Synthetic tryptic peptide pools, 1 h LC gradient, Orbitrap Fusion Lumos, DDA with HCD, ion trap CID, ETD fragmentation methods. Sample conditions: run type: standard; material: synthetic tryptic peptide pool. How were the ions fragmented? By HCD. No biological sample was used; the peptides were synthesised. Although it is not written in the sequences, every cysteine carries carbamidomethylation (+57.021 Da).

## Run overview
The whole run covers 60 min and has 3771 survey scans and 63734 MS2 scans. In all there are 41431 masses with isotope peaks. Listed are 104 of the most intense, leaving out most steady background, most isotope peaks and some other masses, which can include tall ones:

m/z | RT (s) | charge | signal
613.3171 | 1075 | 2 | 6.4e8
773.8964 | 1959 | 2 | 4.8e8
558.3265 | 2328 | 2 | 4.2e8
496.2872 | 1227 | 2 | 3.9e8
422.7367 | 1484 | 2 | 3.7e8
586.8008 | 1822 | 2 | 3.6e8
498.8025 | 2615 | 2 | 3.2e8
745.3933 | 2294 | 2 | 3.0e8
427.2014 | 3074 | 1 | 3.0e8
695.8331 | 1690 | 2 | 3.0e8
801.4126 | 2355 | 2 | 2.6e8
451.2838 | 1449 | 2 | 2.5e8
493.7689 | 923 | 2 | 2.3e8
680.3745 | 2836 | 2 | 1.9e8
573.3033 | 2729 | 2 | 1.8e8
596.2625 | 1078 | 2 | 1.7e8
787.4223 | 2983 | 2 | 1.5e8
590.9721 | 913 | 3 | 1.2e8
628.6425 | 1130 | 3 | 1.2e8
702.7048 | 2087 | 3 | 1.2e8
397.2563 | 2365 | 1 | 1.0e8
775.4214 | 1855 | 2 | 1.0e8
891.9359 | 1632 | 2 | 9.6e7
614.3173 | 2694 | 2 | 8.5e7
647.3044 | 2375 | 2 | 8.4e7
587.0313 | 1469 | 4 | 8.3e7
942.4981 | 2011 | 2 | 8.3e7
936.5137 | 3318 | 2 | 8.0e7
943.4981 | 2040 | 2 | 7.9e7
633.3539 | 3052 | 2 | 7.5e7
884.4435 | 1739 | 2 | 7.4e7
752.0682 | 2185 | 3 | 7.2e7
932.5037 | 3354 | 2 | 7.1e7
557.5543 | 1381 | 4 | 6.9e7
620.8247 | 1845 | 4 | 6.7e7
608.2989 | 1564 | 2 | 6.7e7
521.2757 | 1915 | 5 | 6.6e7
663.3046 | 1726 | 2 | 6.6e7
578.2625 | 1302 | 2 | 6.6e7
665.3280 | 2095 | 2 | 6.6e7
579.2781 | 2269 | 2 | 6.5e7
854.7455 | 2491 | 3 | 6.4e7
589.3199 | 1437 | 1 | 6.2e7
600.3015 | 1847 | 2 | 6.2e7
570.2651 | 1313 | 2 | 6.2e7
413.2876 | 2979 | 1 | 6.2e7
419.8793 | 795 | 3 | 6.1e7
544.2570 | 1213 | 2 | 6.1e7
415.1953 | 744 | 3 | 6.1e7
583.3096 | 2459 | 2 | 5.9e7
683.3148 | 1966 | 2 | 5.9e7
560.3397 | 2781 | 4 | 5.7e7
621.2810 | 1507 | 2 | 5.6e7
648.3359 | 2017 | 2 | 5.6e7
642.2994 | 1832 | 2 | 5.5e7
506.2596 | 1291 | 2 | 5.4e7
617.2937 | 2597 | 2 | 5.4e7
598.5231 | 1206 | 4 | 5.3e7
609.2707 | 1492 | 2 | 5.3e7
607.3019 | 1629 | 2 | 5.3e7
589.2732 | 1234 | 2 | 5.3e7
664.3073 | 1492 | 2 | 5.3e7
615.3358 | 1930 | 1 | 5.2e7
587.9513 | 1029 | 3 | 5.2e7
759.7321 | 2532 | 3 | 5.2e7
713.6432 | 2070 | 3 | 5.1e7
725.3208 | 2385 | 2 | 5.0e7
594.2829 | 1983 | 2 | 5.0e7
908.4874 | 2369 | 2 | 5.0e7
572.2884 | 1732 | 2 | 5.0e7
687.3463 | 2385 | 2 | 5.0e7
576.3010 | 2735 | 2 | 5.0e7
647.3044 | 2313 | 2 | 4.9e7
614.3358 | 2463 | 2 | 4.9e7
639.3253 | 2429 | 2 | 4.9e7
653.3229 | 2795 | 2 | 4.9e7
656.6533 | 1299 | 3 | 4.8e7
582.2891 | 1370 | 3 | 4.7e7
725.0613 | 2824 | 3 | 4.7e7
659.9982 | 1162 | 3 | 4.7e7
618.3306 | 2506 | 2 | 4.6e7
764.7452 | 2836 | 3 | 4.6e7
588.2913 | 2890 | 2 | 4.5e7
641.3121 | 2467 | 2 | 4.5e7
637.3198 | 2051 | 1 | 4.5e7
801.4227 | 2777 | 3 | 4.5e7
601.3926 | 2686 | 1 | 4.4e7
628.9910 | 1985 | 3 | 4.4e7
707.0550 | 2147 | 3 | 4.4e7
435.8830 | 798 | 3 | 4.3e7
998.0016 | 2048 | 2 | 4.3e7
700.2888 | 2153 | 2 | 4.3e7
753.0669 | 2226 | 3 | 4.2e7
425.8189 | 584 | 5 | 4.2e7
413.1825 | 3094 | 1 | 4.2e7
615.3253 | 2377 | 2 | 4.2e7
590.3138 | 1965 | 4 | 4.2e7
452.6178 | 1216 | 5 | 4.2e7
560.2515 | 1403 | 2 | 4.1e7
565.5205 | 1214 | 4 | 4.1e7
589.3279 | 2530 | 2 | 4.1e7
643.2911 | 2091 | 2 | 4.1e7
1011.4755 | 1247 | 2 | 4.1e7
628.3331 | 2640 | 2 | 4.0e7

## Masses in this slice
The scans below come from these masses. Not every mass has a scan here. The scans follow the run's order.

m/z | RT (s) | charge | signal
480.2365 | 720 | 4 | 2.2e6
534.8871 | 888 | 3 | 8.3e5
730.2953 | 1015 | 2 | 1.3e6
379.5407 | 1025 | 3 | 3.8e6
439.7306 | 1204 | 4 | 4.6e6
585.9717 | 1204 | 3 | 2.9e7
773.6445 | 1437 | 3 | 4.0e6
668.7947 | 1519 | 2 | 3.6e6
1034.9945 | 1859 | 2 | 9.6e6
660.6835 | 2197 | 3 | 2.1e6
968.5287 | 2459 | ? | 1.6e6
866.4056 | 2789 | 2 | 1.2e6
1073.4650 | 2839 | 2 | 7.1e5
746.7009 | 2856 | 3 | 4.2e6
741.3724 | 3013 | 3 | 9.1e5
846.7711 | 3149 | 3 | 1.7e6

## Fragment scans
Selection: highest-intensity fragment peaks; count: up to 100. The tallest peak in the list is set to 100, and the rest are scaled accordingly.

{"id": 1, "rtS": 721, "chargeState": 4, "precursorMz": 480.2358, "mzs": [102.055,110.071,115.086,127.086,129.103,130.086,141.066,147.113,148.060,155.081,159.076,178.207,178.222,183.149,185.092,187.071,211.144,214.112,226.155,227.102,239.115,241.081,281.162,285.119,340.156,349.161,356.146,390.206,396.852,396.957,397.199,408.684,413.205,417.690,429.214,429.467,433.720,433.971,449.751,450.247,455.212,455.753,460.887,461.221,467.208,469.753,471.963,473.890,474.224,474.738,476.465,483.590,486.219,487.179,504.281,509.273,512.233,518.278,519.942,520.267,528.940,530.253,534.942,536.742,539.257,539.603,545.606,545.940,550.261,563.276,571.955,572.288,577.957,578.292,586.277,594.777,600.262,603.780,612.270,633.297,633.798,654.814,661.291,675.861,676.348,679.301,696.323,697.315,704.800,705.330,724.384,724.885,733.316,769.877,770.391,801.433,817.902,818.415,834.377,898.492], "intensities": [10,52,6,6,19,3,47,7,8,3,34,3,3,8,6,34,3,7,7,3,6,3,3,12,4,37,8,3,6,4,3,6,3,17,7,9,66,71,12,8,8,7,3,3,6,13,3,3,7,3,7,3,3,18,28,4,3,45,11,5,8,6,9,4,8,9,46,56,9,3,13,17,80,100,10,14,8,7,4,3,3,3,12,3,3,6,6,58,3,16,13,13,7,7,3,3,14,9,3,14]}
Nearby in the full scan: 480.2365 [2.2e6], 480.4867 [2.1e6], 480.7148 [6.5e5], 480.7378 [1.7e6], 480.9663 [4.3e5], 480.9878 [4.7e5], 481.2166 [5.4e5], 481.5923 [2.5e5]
Peptide call: ADPPKTHVTHHPISDHE
Probability correct: 99%
Competing matches: none close
Peaks accounted for: 578.292 is y15^3+i, 577.957 is y15^3, 433.971 is y15^4+i, 433.720 is y15^4, 697.315 is y6, 545.940 is y14^3+i, 110.071 is H immonium, 545.606 is y14^3, 349.161 is y6^2, 159.076 is a2, 187.071 is b2, 487.179 is y4, 417.690 is y7^2, 705.330 is y12^2, 817.902 is y14^2, 285.119 is y2, 102.055 is E immonium, 586.277 is y10^2, 818.415 is y14^2+i, 550.261 is int PISDH, 148.060 is y1, 600.262 is y5, 679.301 is y6-18, 696.323 is y12-18^2, 408.684 is y7-18^2, 509.273 is b5, 536.742 is y9^2, 340.156 is y6-18^2, 654.814 is y11^2, 834.377 is y7, 413.205 is int PISD, 486.219 is y8^2

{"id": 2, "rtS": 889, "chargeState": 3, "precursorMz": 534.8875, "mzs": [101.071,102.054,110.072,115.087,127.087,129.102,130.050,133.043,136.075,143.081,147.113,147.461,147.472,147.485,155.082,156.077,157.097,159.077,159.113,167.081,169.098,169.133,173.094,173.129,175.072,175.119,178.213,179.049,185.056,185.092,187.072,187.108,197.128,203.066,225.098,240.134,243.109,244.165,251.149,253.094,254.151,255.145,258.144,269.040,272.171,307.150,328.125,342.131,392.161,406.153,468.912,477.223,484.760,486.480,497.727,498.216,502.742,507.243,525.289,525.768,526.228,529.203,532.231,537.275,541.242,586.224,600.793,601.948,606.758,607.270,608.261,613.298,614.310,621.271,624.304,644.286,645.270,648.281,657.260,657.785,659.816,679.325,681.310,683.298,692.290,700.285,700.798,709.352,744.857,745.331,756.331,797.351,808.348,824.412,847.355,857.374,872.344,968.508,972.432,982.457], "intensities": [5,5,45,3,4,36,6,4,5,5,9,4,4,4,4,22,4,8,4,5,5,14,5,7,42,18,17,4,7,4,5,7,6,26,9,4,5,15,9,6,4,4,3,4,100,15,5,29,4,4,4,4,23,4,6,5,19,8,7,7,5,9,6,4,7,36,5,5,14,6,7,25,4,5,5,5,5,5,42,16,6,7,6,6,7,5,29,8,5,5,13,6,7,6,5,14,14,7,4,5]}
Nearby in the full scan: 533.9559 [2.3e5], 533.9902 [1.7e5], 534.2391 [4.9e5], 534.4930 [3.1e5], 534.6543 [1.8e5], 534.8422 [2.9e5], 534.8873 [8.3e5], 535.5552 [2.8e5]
Peptide call: DSSTMSHTVAGGGSGDH
Probability correct: 99%
Competing matches: none close
Peaks accounted for: 110.072 is H immonium, 175.072 is a2, 657.260 is y8, 586.224 is y7, 700.798 is y15^2, 203.066 is b2, 156.077 is y1, 657.785 is b15-18^2, 857.374 is y10, 606.758 is y13^2, 756.331 is y9, 529.203 is y6, 541.242 is y12^2, 185.056 is b2-18, 607.270 is y13^2+i, 532.231 is y12-18^2, 253.094 is y2-18, 497.727 is y11^2, 243.109 is int AGGG, 328.125 is y3, 648.281 is y14-18^2

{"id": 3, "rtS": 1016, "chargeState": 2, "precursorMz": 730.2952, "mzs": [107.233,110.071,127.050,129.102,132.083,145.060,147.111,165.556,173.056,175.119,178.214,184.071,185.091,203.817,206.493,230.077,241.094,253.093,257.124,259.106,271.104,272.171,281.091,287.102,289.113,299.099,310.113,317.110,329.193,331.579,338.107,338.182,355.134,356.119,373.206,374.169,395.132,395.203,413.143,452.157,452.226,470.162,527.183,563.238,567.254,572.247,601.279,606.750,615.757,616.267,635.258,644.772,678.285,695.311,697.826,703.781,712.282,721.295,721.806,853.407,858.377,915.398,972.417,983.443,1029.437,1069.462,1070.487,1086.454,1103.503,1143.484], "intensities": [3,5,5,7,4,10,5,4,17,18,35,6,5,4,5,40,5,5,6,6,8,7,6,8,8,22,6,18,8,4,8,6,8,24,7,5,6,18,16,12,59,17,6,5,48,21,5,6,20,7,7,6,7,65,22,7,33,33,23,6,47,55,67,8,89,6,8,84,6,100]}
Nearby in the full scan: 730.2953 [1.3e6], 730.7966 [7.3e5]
Peptide call: DGGSGGGGGYQDGGYR
Probability correct: 99%
Competing matches: none close
Peaks accounted for: 1143.484 is y12, 1029.437 is y10, 1086.454 is y11, 972.417 is y9, 695.311 is y6, 452.226 is y4, 915.398 is y8, 567.254 is y5, 858.377 is y7, 230.077 is b3, 721.295 is precursor-18^2, 356.119 is b5-18, 721.806 is precursor-18^2+i, 299.099 is b4-18, 572.247 is y12^2, 615.757 is y13^2, 395.203 is y3, 317.110 is b4, 175.119 is y1, 173.056 is b2, 470.162 is b7-18, 413.143 is b6-18, 145.060 is a2, 289.113 is a4, 616.267 is y13^2+i, 678.285 is y6-17, 527.183 is b8-18, 338.182 is y2, 259.106 is int GGSG, 606.750 is y13-18^2, 563.238 is y12-18^2

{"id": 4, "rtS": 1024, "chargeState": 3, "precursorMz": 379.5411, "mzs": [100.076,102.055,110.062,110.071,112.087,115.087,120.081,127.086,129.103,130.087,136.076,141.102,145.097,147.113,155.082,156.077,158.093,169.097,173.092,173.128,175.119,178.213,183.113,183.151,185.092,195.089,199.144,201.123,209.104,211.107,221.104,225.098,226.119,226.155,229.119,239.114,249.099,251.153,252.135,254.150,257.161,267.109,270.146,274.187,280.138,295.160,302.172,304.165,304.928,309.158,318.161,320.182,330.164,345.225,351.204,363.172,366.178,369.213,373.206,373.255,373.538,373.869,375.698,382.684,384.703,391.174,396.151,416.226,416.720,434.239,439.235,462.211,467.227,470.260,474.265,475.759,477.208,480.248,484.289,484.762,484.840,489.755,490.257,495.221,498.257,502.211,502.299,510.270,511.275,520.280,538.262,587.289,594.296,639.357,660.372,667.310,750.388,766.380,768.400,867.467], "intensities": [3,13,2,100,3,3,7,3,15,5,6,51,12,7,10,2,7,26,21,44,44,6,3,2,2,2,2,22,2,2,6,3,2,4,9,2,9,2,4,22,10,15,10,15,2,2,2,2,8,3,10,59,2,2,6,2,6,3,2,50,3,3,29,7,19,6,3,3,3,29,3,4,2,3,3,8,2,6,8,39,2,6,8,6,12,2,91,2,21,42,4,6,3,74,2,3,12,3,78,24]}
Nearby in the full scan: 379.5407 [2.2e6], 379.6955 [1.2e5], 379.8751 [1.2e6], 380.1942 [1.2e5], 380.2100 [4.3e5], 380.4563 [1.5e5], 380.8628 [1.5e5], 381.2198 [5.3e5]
Peptide call: PATVEHEVVR
Probability correct: 99%
Competing matches: none close
Peaks accounted for: 110.071 is H immonium, 502.299 is y4, 768.400 is y6, 639.357 is y5, 320.182 is y5^2, 141.102 is a2, 373.255 is y3, 175.119 is y1, 173.128 is int TV-28, 520.280 is y9^2, 484.762 is y8^2, 434.239 is y7^2, 375.698 is y6-18^2, 169.097 is b2, 867.467 is y7, 201.123 is int TV, 173.092 is int AT, 511.275 is y9-18^2, 384.703 is y6^2, 274.187 is y2, 267.109 is int EH, 102.055 is E immonium, 145.097 is int AT-28, 498.257 is b5, 750.388 is y6-18, 257.161 is y2-17, 318.161 is b6^2, 155.082 is int AT-18, 270.146 is b3, 229.119 is int VE, 249.099 is int EH-18, 484.289 is y4-18, 475.759 is y8-18^2, 382.684 is b7^2, 158.093 is y1-17, 480.248 is b5-18, 366.178 is int VEH, 495.221 is int VEHE, 351.204 is b4-18, 252.135 is b3-18, 183.113 is int TV-18, 309.158 is b6-18^2, 369.213 is b4, 373.869 is precursor-18^3+i, 470.260 is a5, 112.087 is R-17 immonium, 373.538 is precursor-18^3, 396.151 is int EHE, 467.227 is int TVEH, 199.144 is int VV, 239.114 is int EH-28, 330.164 is int TVE, 211.107 is int VE-18

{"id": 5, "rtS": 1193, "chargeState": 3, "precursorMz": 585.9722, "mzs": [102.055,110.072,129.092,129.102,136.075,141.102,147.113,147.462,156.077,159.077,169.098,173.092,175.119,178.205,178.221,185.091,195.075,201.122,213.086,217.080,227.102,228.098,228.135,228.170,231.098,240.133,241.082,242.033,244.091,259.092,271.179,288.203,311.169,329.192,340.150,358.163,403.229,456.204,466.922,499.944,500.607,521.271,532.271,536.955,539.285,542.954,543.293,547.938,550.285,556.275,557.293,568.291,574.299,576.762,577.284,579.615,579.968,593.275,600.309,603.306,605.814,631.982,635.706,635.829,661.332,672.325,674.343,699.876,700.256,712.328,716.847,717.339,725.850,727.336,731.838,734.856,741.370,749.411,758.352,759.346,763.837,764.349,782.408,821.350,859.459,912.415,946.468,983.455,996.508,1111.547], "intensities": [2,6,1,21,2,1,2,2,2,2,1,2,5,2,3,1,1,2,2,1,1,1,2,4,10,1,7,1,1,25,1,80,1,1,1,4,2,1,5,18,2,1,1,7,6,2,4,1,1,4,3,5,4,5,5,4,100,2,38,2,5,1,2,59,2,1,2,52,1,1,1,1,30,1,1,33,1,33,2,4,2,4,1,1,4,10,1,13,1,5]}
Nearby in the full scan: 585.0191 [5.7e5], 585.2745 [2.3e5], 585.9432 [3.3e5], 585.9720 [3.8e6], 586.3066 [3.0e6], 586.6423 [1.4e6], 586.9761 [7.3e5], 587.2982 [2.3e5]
Peptide call: EEVKAPRAGGSAAEDLR
Probability correct: 99%
Competing matches: none close
Peaks accounted for: 579.968 is precursor-18^3, 288.203 is y2, 635.829 is y13^2, 699.876 is y14^2, 600.309 is y12^2, 749.411 is y15^2, 734.856 is b15^2, 725.850 is b15-18^2, 259.092 is b2, 499.944 is y15^3, 231.098 is a2, 241.082 is b2-18, 539.285 is b5-18, 466.922 is y14^3, 175.119 is y1, 568.291 is b12-18^2, 228.170 is int VK, 358.163 is b3, 557.293 is b5, 102.055 is a1, 674.343 is y6, 403.229 is y3, 542.954 is y16^3, 603.306 is y5, 159.077 is int SA, 946.468 is y10, 340.150 is b3-18, 532.271 is y4, 141.102 is int AP-28, 169.098 is int AP, 271.179 is y2-17

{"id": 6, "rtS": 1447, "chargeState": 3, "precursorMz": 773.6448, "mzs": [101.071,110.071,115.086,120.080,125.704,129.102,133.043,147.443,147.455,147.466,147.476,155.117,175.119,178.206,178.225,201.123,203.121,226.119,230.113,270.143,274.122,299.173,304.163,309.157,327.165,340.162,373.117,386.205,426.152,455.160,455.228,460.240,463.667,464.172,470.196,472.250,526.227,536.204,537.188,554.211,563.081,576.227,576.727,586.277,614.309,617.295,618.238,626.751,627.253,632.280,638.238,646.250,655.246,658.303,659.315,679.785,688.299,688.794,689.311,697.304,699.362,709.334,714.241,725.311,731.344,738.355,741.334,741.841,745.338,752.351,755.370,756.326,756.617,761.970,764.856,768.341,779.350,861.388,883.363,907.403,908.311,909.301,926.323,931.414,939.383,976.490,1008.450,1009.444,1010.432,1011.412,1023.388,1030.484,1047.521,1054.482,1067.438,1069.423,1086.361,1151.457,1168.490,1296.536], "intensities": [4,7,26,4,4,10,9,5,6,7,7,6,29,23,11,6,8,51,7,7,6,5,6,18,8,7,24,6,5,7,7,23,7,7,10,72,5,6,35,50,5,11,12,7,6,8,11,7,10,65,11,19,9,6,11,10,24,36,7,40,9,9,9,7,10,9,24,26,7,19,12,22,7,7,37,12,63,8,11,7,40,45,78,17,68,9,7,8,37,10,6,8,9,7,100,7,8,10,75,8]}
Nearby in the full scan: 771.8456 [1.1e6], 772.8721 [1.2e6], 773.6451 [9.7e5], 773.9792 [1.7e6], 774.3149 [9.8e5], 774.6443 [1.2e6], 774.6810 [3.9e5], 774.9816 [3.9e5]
Peptide call: QCHGAPCDPQTGACFCPAER
Probability correct: 99%
Competing matches: none close
Peaks accounted for: 1067.438 is y9, 926.323 is b8, 1168.490 is y10, 472.250 is y4, 939.383 is y7, 632.280 is y5, 779.350 is y6, 226.119 is int PQ, 554.211 is b5, 909.301 is b8-17, 697.304 is y12^2, 908.311 is b8-18, 1010.432 is y8, 688.794 is y12-17^2, 537.188 is b5-17, 175.119 is y1, 688.299 is y12-18^2, 373.117 is int PCD, 646.250 is b12-18^2, 309.157 is int PQT-18, 576.727 is b10^2+i, 576.227 is b10^2, 618.238 is b11-17^2, 883.363 is y15^2, 470.196 is y7^2, 1151.457 is b10, 655.246 is b12^2, 133.043 is C(cam) immonium, 327.165 is int PQT, 1296.536 is y11, 230.113 is int QT, 464.172 is b8^2+i, 463.667 is b8^2, 455.160 is b8-17^2, 455.228 is y4-17, 626.751 is b11^2, 110.071 is H immonium, 1023.388 is b9, 304.163 is y2, 536.204 is b5-18, 526.227 is a5, 426.152 is b3, 101.071 is a1, 120.080 is F immonium

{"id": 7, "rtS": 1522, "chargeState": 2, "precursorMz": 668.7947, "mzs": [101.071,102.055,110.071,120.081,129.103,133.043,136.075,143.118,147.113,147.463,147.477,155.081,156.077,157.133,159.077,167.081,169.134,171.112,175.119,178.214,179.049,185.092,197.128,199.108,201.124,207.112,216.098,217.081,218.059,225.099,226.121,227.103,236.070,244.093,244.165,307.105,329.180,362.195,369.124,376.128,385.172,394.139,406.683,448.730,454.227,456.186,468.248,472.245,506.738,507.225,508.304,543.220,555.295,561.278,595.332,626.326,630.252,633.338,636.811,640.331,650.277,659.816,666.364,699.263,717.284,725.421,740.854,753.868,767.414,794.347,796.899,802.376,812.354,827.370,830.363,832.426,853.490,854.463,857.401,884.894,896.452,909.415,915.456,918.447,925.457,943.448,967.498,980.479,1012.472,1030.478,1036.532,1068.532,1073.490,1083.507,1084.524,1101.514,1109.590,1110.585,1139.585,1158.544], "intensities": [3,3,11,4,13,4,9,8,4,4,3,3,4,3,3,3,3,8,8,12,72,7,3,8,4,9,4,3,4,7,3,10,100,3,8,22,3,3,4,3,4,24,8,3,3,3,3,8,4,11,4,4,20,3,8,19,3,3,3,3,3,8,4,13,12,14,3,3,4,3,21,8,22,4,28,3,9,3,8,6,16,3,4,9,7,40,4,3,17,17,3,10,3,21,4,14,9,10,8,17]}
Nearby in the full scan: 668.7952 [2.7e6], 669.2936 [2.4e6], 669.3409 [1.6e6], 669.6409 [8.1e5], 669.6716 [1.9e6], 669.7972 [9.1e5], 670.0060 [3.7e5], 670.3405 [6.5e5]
Peptide call: SHSGSSSSLLSAGC
Probability correct: 99%
Competing matches: none close
Peaks accounted for: 236.070 is y2, 179.049 is y1, 943.448 is b10, 830.363 is b9, 394.139 is y4, 307.105 is y3, 812.354 is b9-18, 1083.507 is b12-18, 1012.472 is b11-18, 1158.544 is b13, 1030.478 is b11, 1101.514 is b12, 699.263 is b8-18, 717.284 is b8, 110.071 is H immonium, 507.225 is y5, 802.376 is a9, 406.683 is b9-18^2, 225.099 is b2, 925.457 is b10-18, 1084.524 is b12-18+i, 133.043 is C(cam) immonium, 915.456 is a10, 543.220 is b6, 201.124 is int SL, 218.059 is y2-18, 216.098 is int SAG, 506.738 is b11-18^2, 376.128 is y4-18, 159.077 is int SA, 456.186 is b5, 630.252 is b7, 329.180 is int LSAG

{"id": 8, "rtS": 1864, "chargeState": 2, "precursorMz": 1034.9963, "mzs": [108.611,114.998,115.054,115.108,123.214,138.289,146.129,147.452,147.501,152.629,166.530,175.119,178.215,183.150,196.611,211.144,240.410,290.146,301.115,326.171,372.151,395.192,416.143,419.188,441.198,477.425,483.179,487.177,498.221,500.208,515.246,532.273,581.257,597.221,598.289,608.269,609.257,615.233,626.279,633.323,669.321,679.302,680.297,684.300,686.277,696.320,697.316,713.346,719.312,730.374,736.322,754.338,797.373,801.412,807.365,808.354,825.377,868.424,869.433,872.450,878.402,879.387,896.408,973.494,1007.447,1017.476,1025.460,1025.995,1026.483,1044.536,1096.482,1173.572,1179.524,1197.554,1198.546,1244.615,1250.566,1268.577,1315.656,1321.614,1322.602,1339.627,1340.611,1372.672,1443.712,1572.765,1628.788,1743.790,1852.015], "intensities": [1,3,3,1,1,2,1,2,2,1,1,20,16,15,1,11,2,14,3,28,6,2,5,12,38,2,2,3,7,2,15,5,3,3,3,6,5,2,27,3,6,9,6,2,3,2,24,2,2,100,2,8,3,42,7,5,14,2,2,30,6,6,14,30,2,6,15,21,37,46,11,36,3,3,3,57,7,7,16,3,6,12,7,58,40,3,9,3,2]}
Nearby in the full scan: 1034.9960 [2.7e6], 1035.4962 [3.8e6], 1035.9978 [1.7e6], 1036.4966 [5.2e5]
Peptide call: PLDDGQAGAAEATAAPTLEDR
Probability correct: 99%
Competing matches: none close
Peaks accounted for: 730.374 is y6, 1372.672 is y14, 1244.615 is y12, 1044.536 is y10, 801.412 is y7, 1443.712 is y15, 441.198 is b4, 1026.483 is precursor-17^2, 1173.572 is y11, 973.494 is y9, 872.450 is y8, 326.171 is b3, 626.279 is b6, 697.316 is b7, 1025.995 is precursor-18^2, 175.119 is y1, 1315.656 is y13, 1025.460 is b11, 183.150 is a2, 515.246 is y4-17, 825.377 is b9, 896.408 is b10, 290.146 is y2, 419.188 is y3, 1339.627 is b15, 211.144 is b2, 1096.482 is b12, 679.302 is b7-18, 1628.788 is y17, 754.338 is b8, 498.221 is b5, 1340.611 is b15+i, 807.365 is b9-18, 1250.566 is b14-18, 1268.577 is b14, 669.321 is a7, 878.402 is b10-18, 608.269 is b6-18, 1322.602 is b15-17, 372.151 is int DGQA, 680.297 is b7-17, 879.387 is b10-17, 532.273 is y4, 808.354 is b9-17, 416.143 is int DDGQ, 609.257 is b6-17, 1198.546 is b13+i, 301.115 is int DGQ, 598.289 is a6, 797.373 is a9, 633.323 is y5, 1321.614 is b15-18, 1179.524 is b13-18, 1197.554 is b13, 1007.447 is b11-18, 736.322 is b8-18, 713.346 is y6-17, 868.424 is a10

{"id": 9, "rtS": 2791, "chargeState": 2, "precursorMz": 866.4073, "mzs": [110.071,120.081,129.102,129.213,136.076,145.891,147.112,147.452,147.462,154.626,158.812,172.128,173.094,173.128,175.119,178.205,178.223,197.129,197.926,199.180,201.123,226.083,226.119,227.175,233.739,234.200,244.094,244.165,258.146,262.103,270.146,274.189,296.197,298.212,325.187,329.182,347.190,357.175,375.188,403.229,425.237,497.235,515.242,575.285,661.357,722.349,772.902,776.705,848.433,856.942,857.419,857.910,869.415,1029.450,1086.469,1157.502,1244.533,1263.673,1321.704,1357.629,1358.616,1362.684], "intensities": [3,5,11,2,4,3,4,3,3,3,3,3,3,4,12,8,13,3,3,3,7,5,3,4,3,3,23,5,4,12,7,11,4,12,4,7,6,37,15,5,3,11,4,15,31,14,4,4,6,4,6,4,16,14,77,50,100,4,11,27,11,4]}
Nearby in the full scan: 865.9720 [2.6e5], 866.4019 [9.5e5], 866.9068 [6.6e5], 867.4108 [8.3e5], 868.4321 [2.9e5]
Peptide call: SSSLLSAGCFFGDEVR
Probability correct: 99%
Competing matches: none close
Peaks accounted for: 1244.533 is y11, 1086.469 is y9, 357.175 is b4-18, 1357.629 is y12, 244.094 is b3-18, 869.415 is y7, 375.188 is b4, 722.349 is y6, 1029.450 is y8, 175.119 is y1, 262.103 is b3, 274.189 is y2, 1358.616 is y12+i, 329.182 is int LSAG, 201.123 is int SL, 347.190 is a4, 120.081 is F immonium, 403.229 is y3, 227.175 is int LL, 173.128 is int SL-28, 199.180 is int LL-28

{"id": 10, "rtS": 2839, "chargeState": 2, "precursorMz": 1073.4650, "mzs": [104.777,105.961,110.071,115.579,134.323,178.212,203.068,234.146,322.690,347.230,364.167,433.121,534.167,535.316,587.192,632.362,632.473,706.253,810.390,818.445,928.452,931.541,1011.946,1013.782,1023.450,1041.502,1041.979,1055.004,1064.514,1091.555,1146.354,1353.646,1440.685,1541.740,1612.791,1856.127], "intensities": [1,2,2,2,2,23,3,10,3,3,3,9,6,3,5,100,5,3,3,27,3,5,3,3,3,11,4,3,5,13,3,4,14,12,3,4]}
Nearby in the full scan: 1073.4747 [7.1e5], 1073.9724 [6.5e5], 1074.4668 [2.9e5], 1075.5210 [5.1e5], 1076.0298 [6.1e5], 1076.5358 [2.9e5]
Peptide call: SDDDTATSDFCLWPSTLSK
Probability correct: 99%
Competing matches: none close
Peaks accounted for: 632.362 is y6, 818.445 is y7, 1440.685 is y12, 1091.555 is y9, 1541.740 is y13, 234.146 is y2, 433.121 is b4, 534.167 is b5, 587.192 is b6-18, 931.541 is y8, 1353.646 is y11, 1612.791 is y14, 347.230 is y3, 535.316 is y5, 706.253 is b7, 203.068 is b2

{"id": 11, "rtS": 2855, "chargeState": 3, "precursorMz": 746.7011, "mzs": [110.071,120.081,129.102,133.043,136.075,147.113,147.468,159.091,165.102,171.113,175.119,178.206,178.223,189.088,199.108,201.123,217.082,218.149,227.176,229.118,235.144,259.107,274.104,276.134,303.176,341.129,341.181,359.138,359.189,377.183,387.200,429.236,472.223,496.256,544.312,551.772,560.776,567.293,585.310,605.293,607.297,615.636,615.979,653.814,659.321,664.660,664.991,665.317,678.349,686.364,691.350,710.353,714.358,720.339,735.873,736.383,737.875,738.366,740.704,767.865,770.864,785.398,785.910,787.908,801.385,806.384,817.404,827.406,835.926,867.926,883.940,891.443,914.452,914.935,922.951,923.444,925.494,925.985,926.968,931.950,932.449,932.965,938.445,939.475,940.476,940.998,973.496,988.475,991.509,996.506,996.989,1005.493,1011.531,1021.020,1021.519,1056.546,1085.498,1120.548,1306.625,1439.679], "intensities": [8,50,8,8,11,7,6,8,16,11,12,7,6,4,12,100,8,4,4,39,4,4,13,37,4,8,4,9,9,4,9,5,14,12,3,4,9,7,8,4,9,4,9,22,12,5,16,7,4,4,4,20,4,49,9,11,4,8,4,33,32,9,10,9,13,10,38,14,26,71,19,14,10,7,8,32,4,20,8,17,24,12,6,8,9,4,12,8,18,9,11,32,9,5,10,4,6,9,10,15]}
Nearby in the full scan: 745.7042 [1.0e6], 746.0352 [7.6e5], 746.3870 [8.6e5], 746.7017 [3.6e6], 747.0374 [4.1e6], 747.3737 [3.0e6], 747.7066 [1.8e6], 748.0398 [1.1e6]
Peptide call: DIFQTVDLWEGKDM[+15.9949]AAVQR
Probability correct: 99%
Competing matches: none close
Peaks accounted for: 201.123 is a2, 867.926 is y15^2, 120.081 is F immonium, 229.118 is b2, 817.404 is y14^2, 276.134 is int FQ, 767.865 is y13^2, 1005.493 is y17^2, 923.444 is y16-17^2, 835.926 is y15-64^2, 932.449 is y16^2+i, 653.814 is y11^2, 710.353 is y12^2, 991.509 is y9, 931.950 is y16^2, 801.385 is b7-18, 973.496 is y9-18, 932.965 is y16^2+2i, 496.256 is y9^2, 175.119 is y1, 736.383 is y13-64^2+i, 996.989 is y17-17^2, 171.113 is int AV, 1306.625 is y11, 914.452 is b8-18, 806.384 is y7, 785.910 is y14-64^2+i, 785.398 is y14-64^2, 560.776 is y10^2, 996.506 is y17-18^2, 1120.548 is y10, 735.873 is y13-64^2, 159.091 is W immonium, 922.951 is y16-18^2, 429.236 is int TVDL, 605.293 is b5, 740.704 is precursor-18^3, 377.183 is int FQT, 303.176 is y2, 686.364 is b6-18, 691.350 is y6, 551.772 is y10-18^2, 1056.546 is y10-64, 678.349 is y12-64^2, 544.312 is y5

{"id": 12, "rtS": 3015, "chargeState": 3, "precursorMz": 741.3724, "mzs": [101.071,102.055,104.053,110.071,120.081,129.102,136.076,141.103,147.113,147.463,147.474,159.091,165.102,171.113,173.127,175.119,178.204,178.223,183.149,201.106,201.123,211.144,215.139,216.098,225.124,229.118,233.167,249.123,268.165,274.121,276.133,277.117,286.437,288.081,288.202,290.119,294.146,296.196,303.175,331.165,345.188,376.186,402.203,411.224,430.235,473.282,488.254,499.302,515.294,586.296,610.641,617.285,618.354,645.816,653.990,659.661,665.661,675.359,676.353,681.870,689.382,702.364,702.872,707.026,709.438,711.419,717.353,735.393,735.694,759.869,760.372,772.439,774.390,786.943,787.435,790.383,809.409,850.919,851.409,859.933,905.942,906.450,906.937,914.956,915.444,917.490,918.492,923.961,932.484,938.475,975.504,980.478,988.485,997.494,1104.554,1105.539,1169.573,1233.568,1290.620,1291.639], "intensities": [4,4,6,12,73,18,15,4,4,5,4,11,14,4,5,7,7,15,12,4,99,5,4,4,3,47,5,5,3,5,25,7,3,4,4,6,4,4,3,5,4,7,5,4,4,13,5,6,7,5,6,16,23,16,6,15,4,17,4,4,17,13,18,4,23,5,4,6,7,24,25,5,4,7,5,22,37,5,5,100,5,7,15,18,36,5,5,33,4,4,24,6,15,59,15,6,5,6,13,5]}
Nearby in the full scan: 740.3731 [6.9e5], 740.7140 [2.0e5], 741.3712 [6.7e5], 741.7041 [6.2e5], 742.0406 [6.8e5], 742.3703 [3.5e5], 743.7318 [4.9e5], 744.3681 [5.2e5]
Compared with scan 11, the neutral mass is about 15.99 Da lighter. The peaks in common include that scan's b2, y1 and y2. Shifted by that mass, divided by the ion's charge: scan 11's y6 to 675.359, y7 to 790.383, y9 to 975.504, y9^2 to 488.254, y10 to 1104.554.
Peptide call: DIFQTVDLWEGKDMAAVQR
Probability correct: 99%
Competing matches: none close
Peaks accounted for: 859.933 is y15^2, 201.123 is a2, 120.081 is F immonium, 997.494 is y17^2, 229.118 is b2, 809.409 is y14^2, 915.444 is b8-17, 923.961 is y16^2, 276.133 is int FQ, 760.372 is y13^2+i, 759.869 is y13^2, 975.504 is y9, 790.383 is y7, 914.956 is y16-18^2, 702.872 is y12^2+i, 675.359 is y6, 645.816 is y11^2, 1104.554 is y10, 988.485 is y17-18^2, 702.364 is y12^2, 473.282 is y4, 1290.620 is y11, 159.091 is W immonium, 175.119 is y1, 376.186 is b3, 735.694 is precursor-17^3, 1105.539 is y10+i, 104.053 is M immonium, 488.254 is y9^2, 274.121 is int MAA, 851.409 is y15-17^2, 918.492 is y8, 850.919 is y15-18^2, 1291.639 is y11+i, 676.353 is y6+i, 932.484 is b8, 101.071 is Q immonium, 171.113 is int AV, 102.055 is E immonium, 303.175 is y2

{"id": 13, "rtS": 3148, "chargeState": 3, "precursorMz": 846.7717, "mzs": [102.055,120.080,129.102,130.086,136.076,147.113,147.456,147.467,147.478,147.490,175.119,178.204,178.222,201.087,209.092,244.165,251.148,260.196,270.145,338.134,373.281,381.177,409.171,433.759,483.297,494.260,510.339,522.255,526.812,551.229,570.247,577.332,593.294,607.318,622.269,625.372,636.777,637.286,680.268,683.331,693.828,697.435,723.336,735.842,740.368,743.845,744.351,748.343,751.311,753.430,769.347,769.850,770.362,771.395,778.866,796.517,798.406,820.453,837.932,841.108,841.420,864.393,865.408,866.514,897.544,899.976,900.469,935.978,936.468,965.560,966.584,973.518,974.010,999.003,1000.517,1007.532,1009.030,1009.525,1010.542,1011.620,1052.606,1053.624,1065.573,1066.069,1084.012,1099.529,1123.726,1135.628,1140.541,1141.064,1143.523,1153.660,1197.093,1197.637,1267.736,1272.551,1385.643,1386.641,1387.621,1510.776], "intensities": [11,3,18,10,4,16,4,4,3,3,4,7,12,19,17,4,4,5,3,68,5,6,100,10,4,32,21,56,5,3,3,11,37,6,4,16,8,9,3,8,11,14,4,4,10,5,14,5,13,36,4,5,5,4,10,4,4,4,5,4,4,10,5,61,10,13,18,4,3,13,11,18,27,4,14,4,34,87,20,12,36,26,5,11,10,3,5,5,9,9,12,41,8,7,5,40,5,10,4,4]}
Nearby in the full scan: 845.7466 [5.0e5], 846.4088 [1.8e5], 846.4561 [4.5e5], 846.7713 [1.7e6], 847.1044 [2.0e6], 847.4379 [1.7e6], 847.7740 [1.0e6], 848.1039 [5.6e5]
Peptide call: [-17.0265]-QPEAIAFCKDEITSVLQDHLIK
Probability correct: 99%
Competing matches: none close
Peaks accounted for: 409.171 is b4, 338.134 is b3, 866.514 is y7, 522.255 is b5, 1153.660 is y10, 1272.551 is b11, 593.294 is b6, 753.430 is y6, 1052.606 is y9, 1009.030 is y17^2, 494.260 is a5, 974.010 is y16^2+i, 1053.624 is y9+i, 510.339 is y4, 201.087 is int EA, 973.518 is y16^2, 129.102 is y1-18, 900.469 is y15^2+i, 209.092 is b2, 625.372 is y5, 147.113 is y1, 1000.517 is y17-17^2, 899.976 is y15^2, 965.560 is y8, 1143.523 is b10, 1066.069 is y18^2+i, 102.055 is E immonium, 577.332 is y10^2, 433.759 is y7^2, 130.086 is y1-17, 778.866 is b14-17^2, 740.368 is b7, 637.286 is b11^2+i, 636.777 is b11^2, 381.177 is a4, 260.196 is y2, 526.812 is y9^2, 1385.643 is b12, 373.281 is y3, 1065.573 is y18^2, 1135.628 is y10-18, 743.845 is b13^2, 723.336 is b7-17, 483.297 is y8^2, 841.108 is precursor-17^3, 251.148 is int HL, 1510.776 is y13, 120.080 is F immonium, 551.229 is int FCKD

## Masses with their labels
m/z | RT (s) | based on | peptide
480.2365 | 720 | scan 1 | ADPPKTHVTHHPISDHE
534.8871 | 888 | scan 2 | DSSTMSHTVAGGGSGDH
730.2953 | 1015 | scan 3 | DGGSGGGGGYQDGGYR
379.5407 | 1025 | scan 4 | PATVEHEVVR
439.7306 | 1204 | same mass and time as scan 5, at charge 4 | EEVKAPRAGGSAAEDLR
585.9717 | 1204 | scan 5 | EEVKAPRAGGSAAEDLR
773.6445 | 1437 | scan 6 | QCHGAPCDPQTGACFCPAER
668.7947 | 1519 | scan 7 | SHSGSSSSLLSAGC
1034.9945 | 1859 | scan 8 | PLDDGQAGAAEATAAPTLEDR
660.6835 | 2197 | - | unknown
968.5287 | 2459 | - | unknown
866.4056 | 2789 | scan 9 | SSSLLSAGCFFGDEVR
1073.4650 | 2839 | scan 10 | SDDDTATSDFCLWPSTLSK
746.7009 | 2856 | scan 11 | DIFQTVDLWEGKDM[+15.9949]AAVQR
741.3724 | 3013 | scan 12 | DIFQTVDLWEGKDMAAVQR
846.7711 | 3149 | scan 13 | [-17.0265]-QPEAIAFCKDEITSVLQDHLIK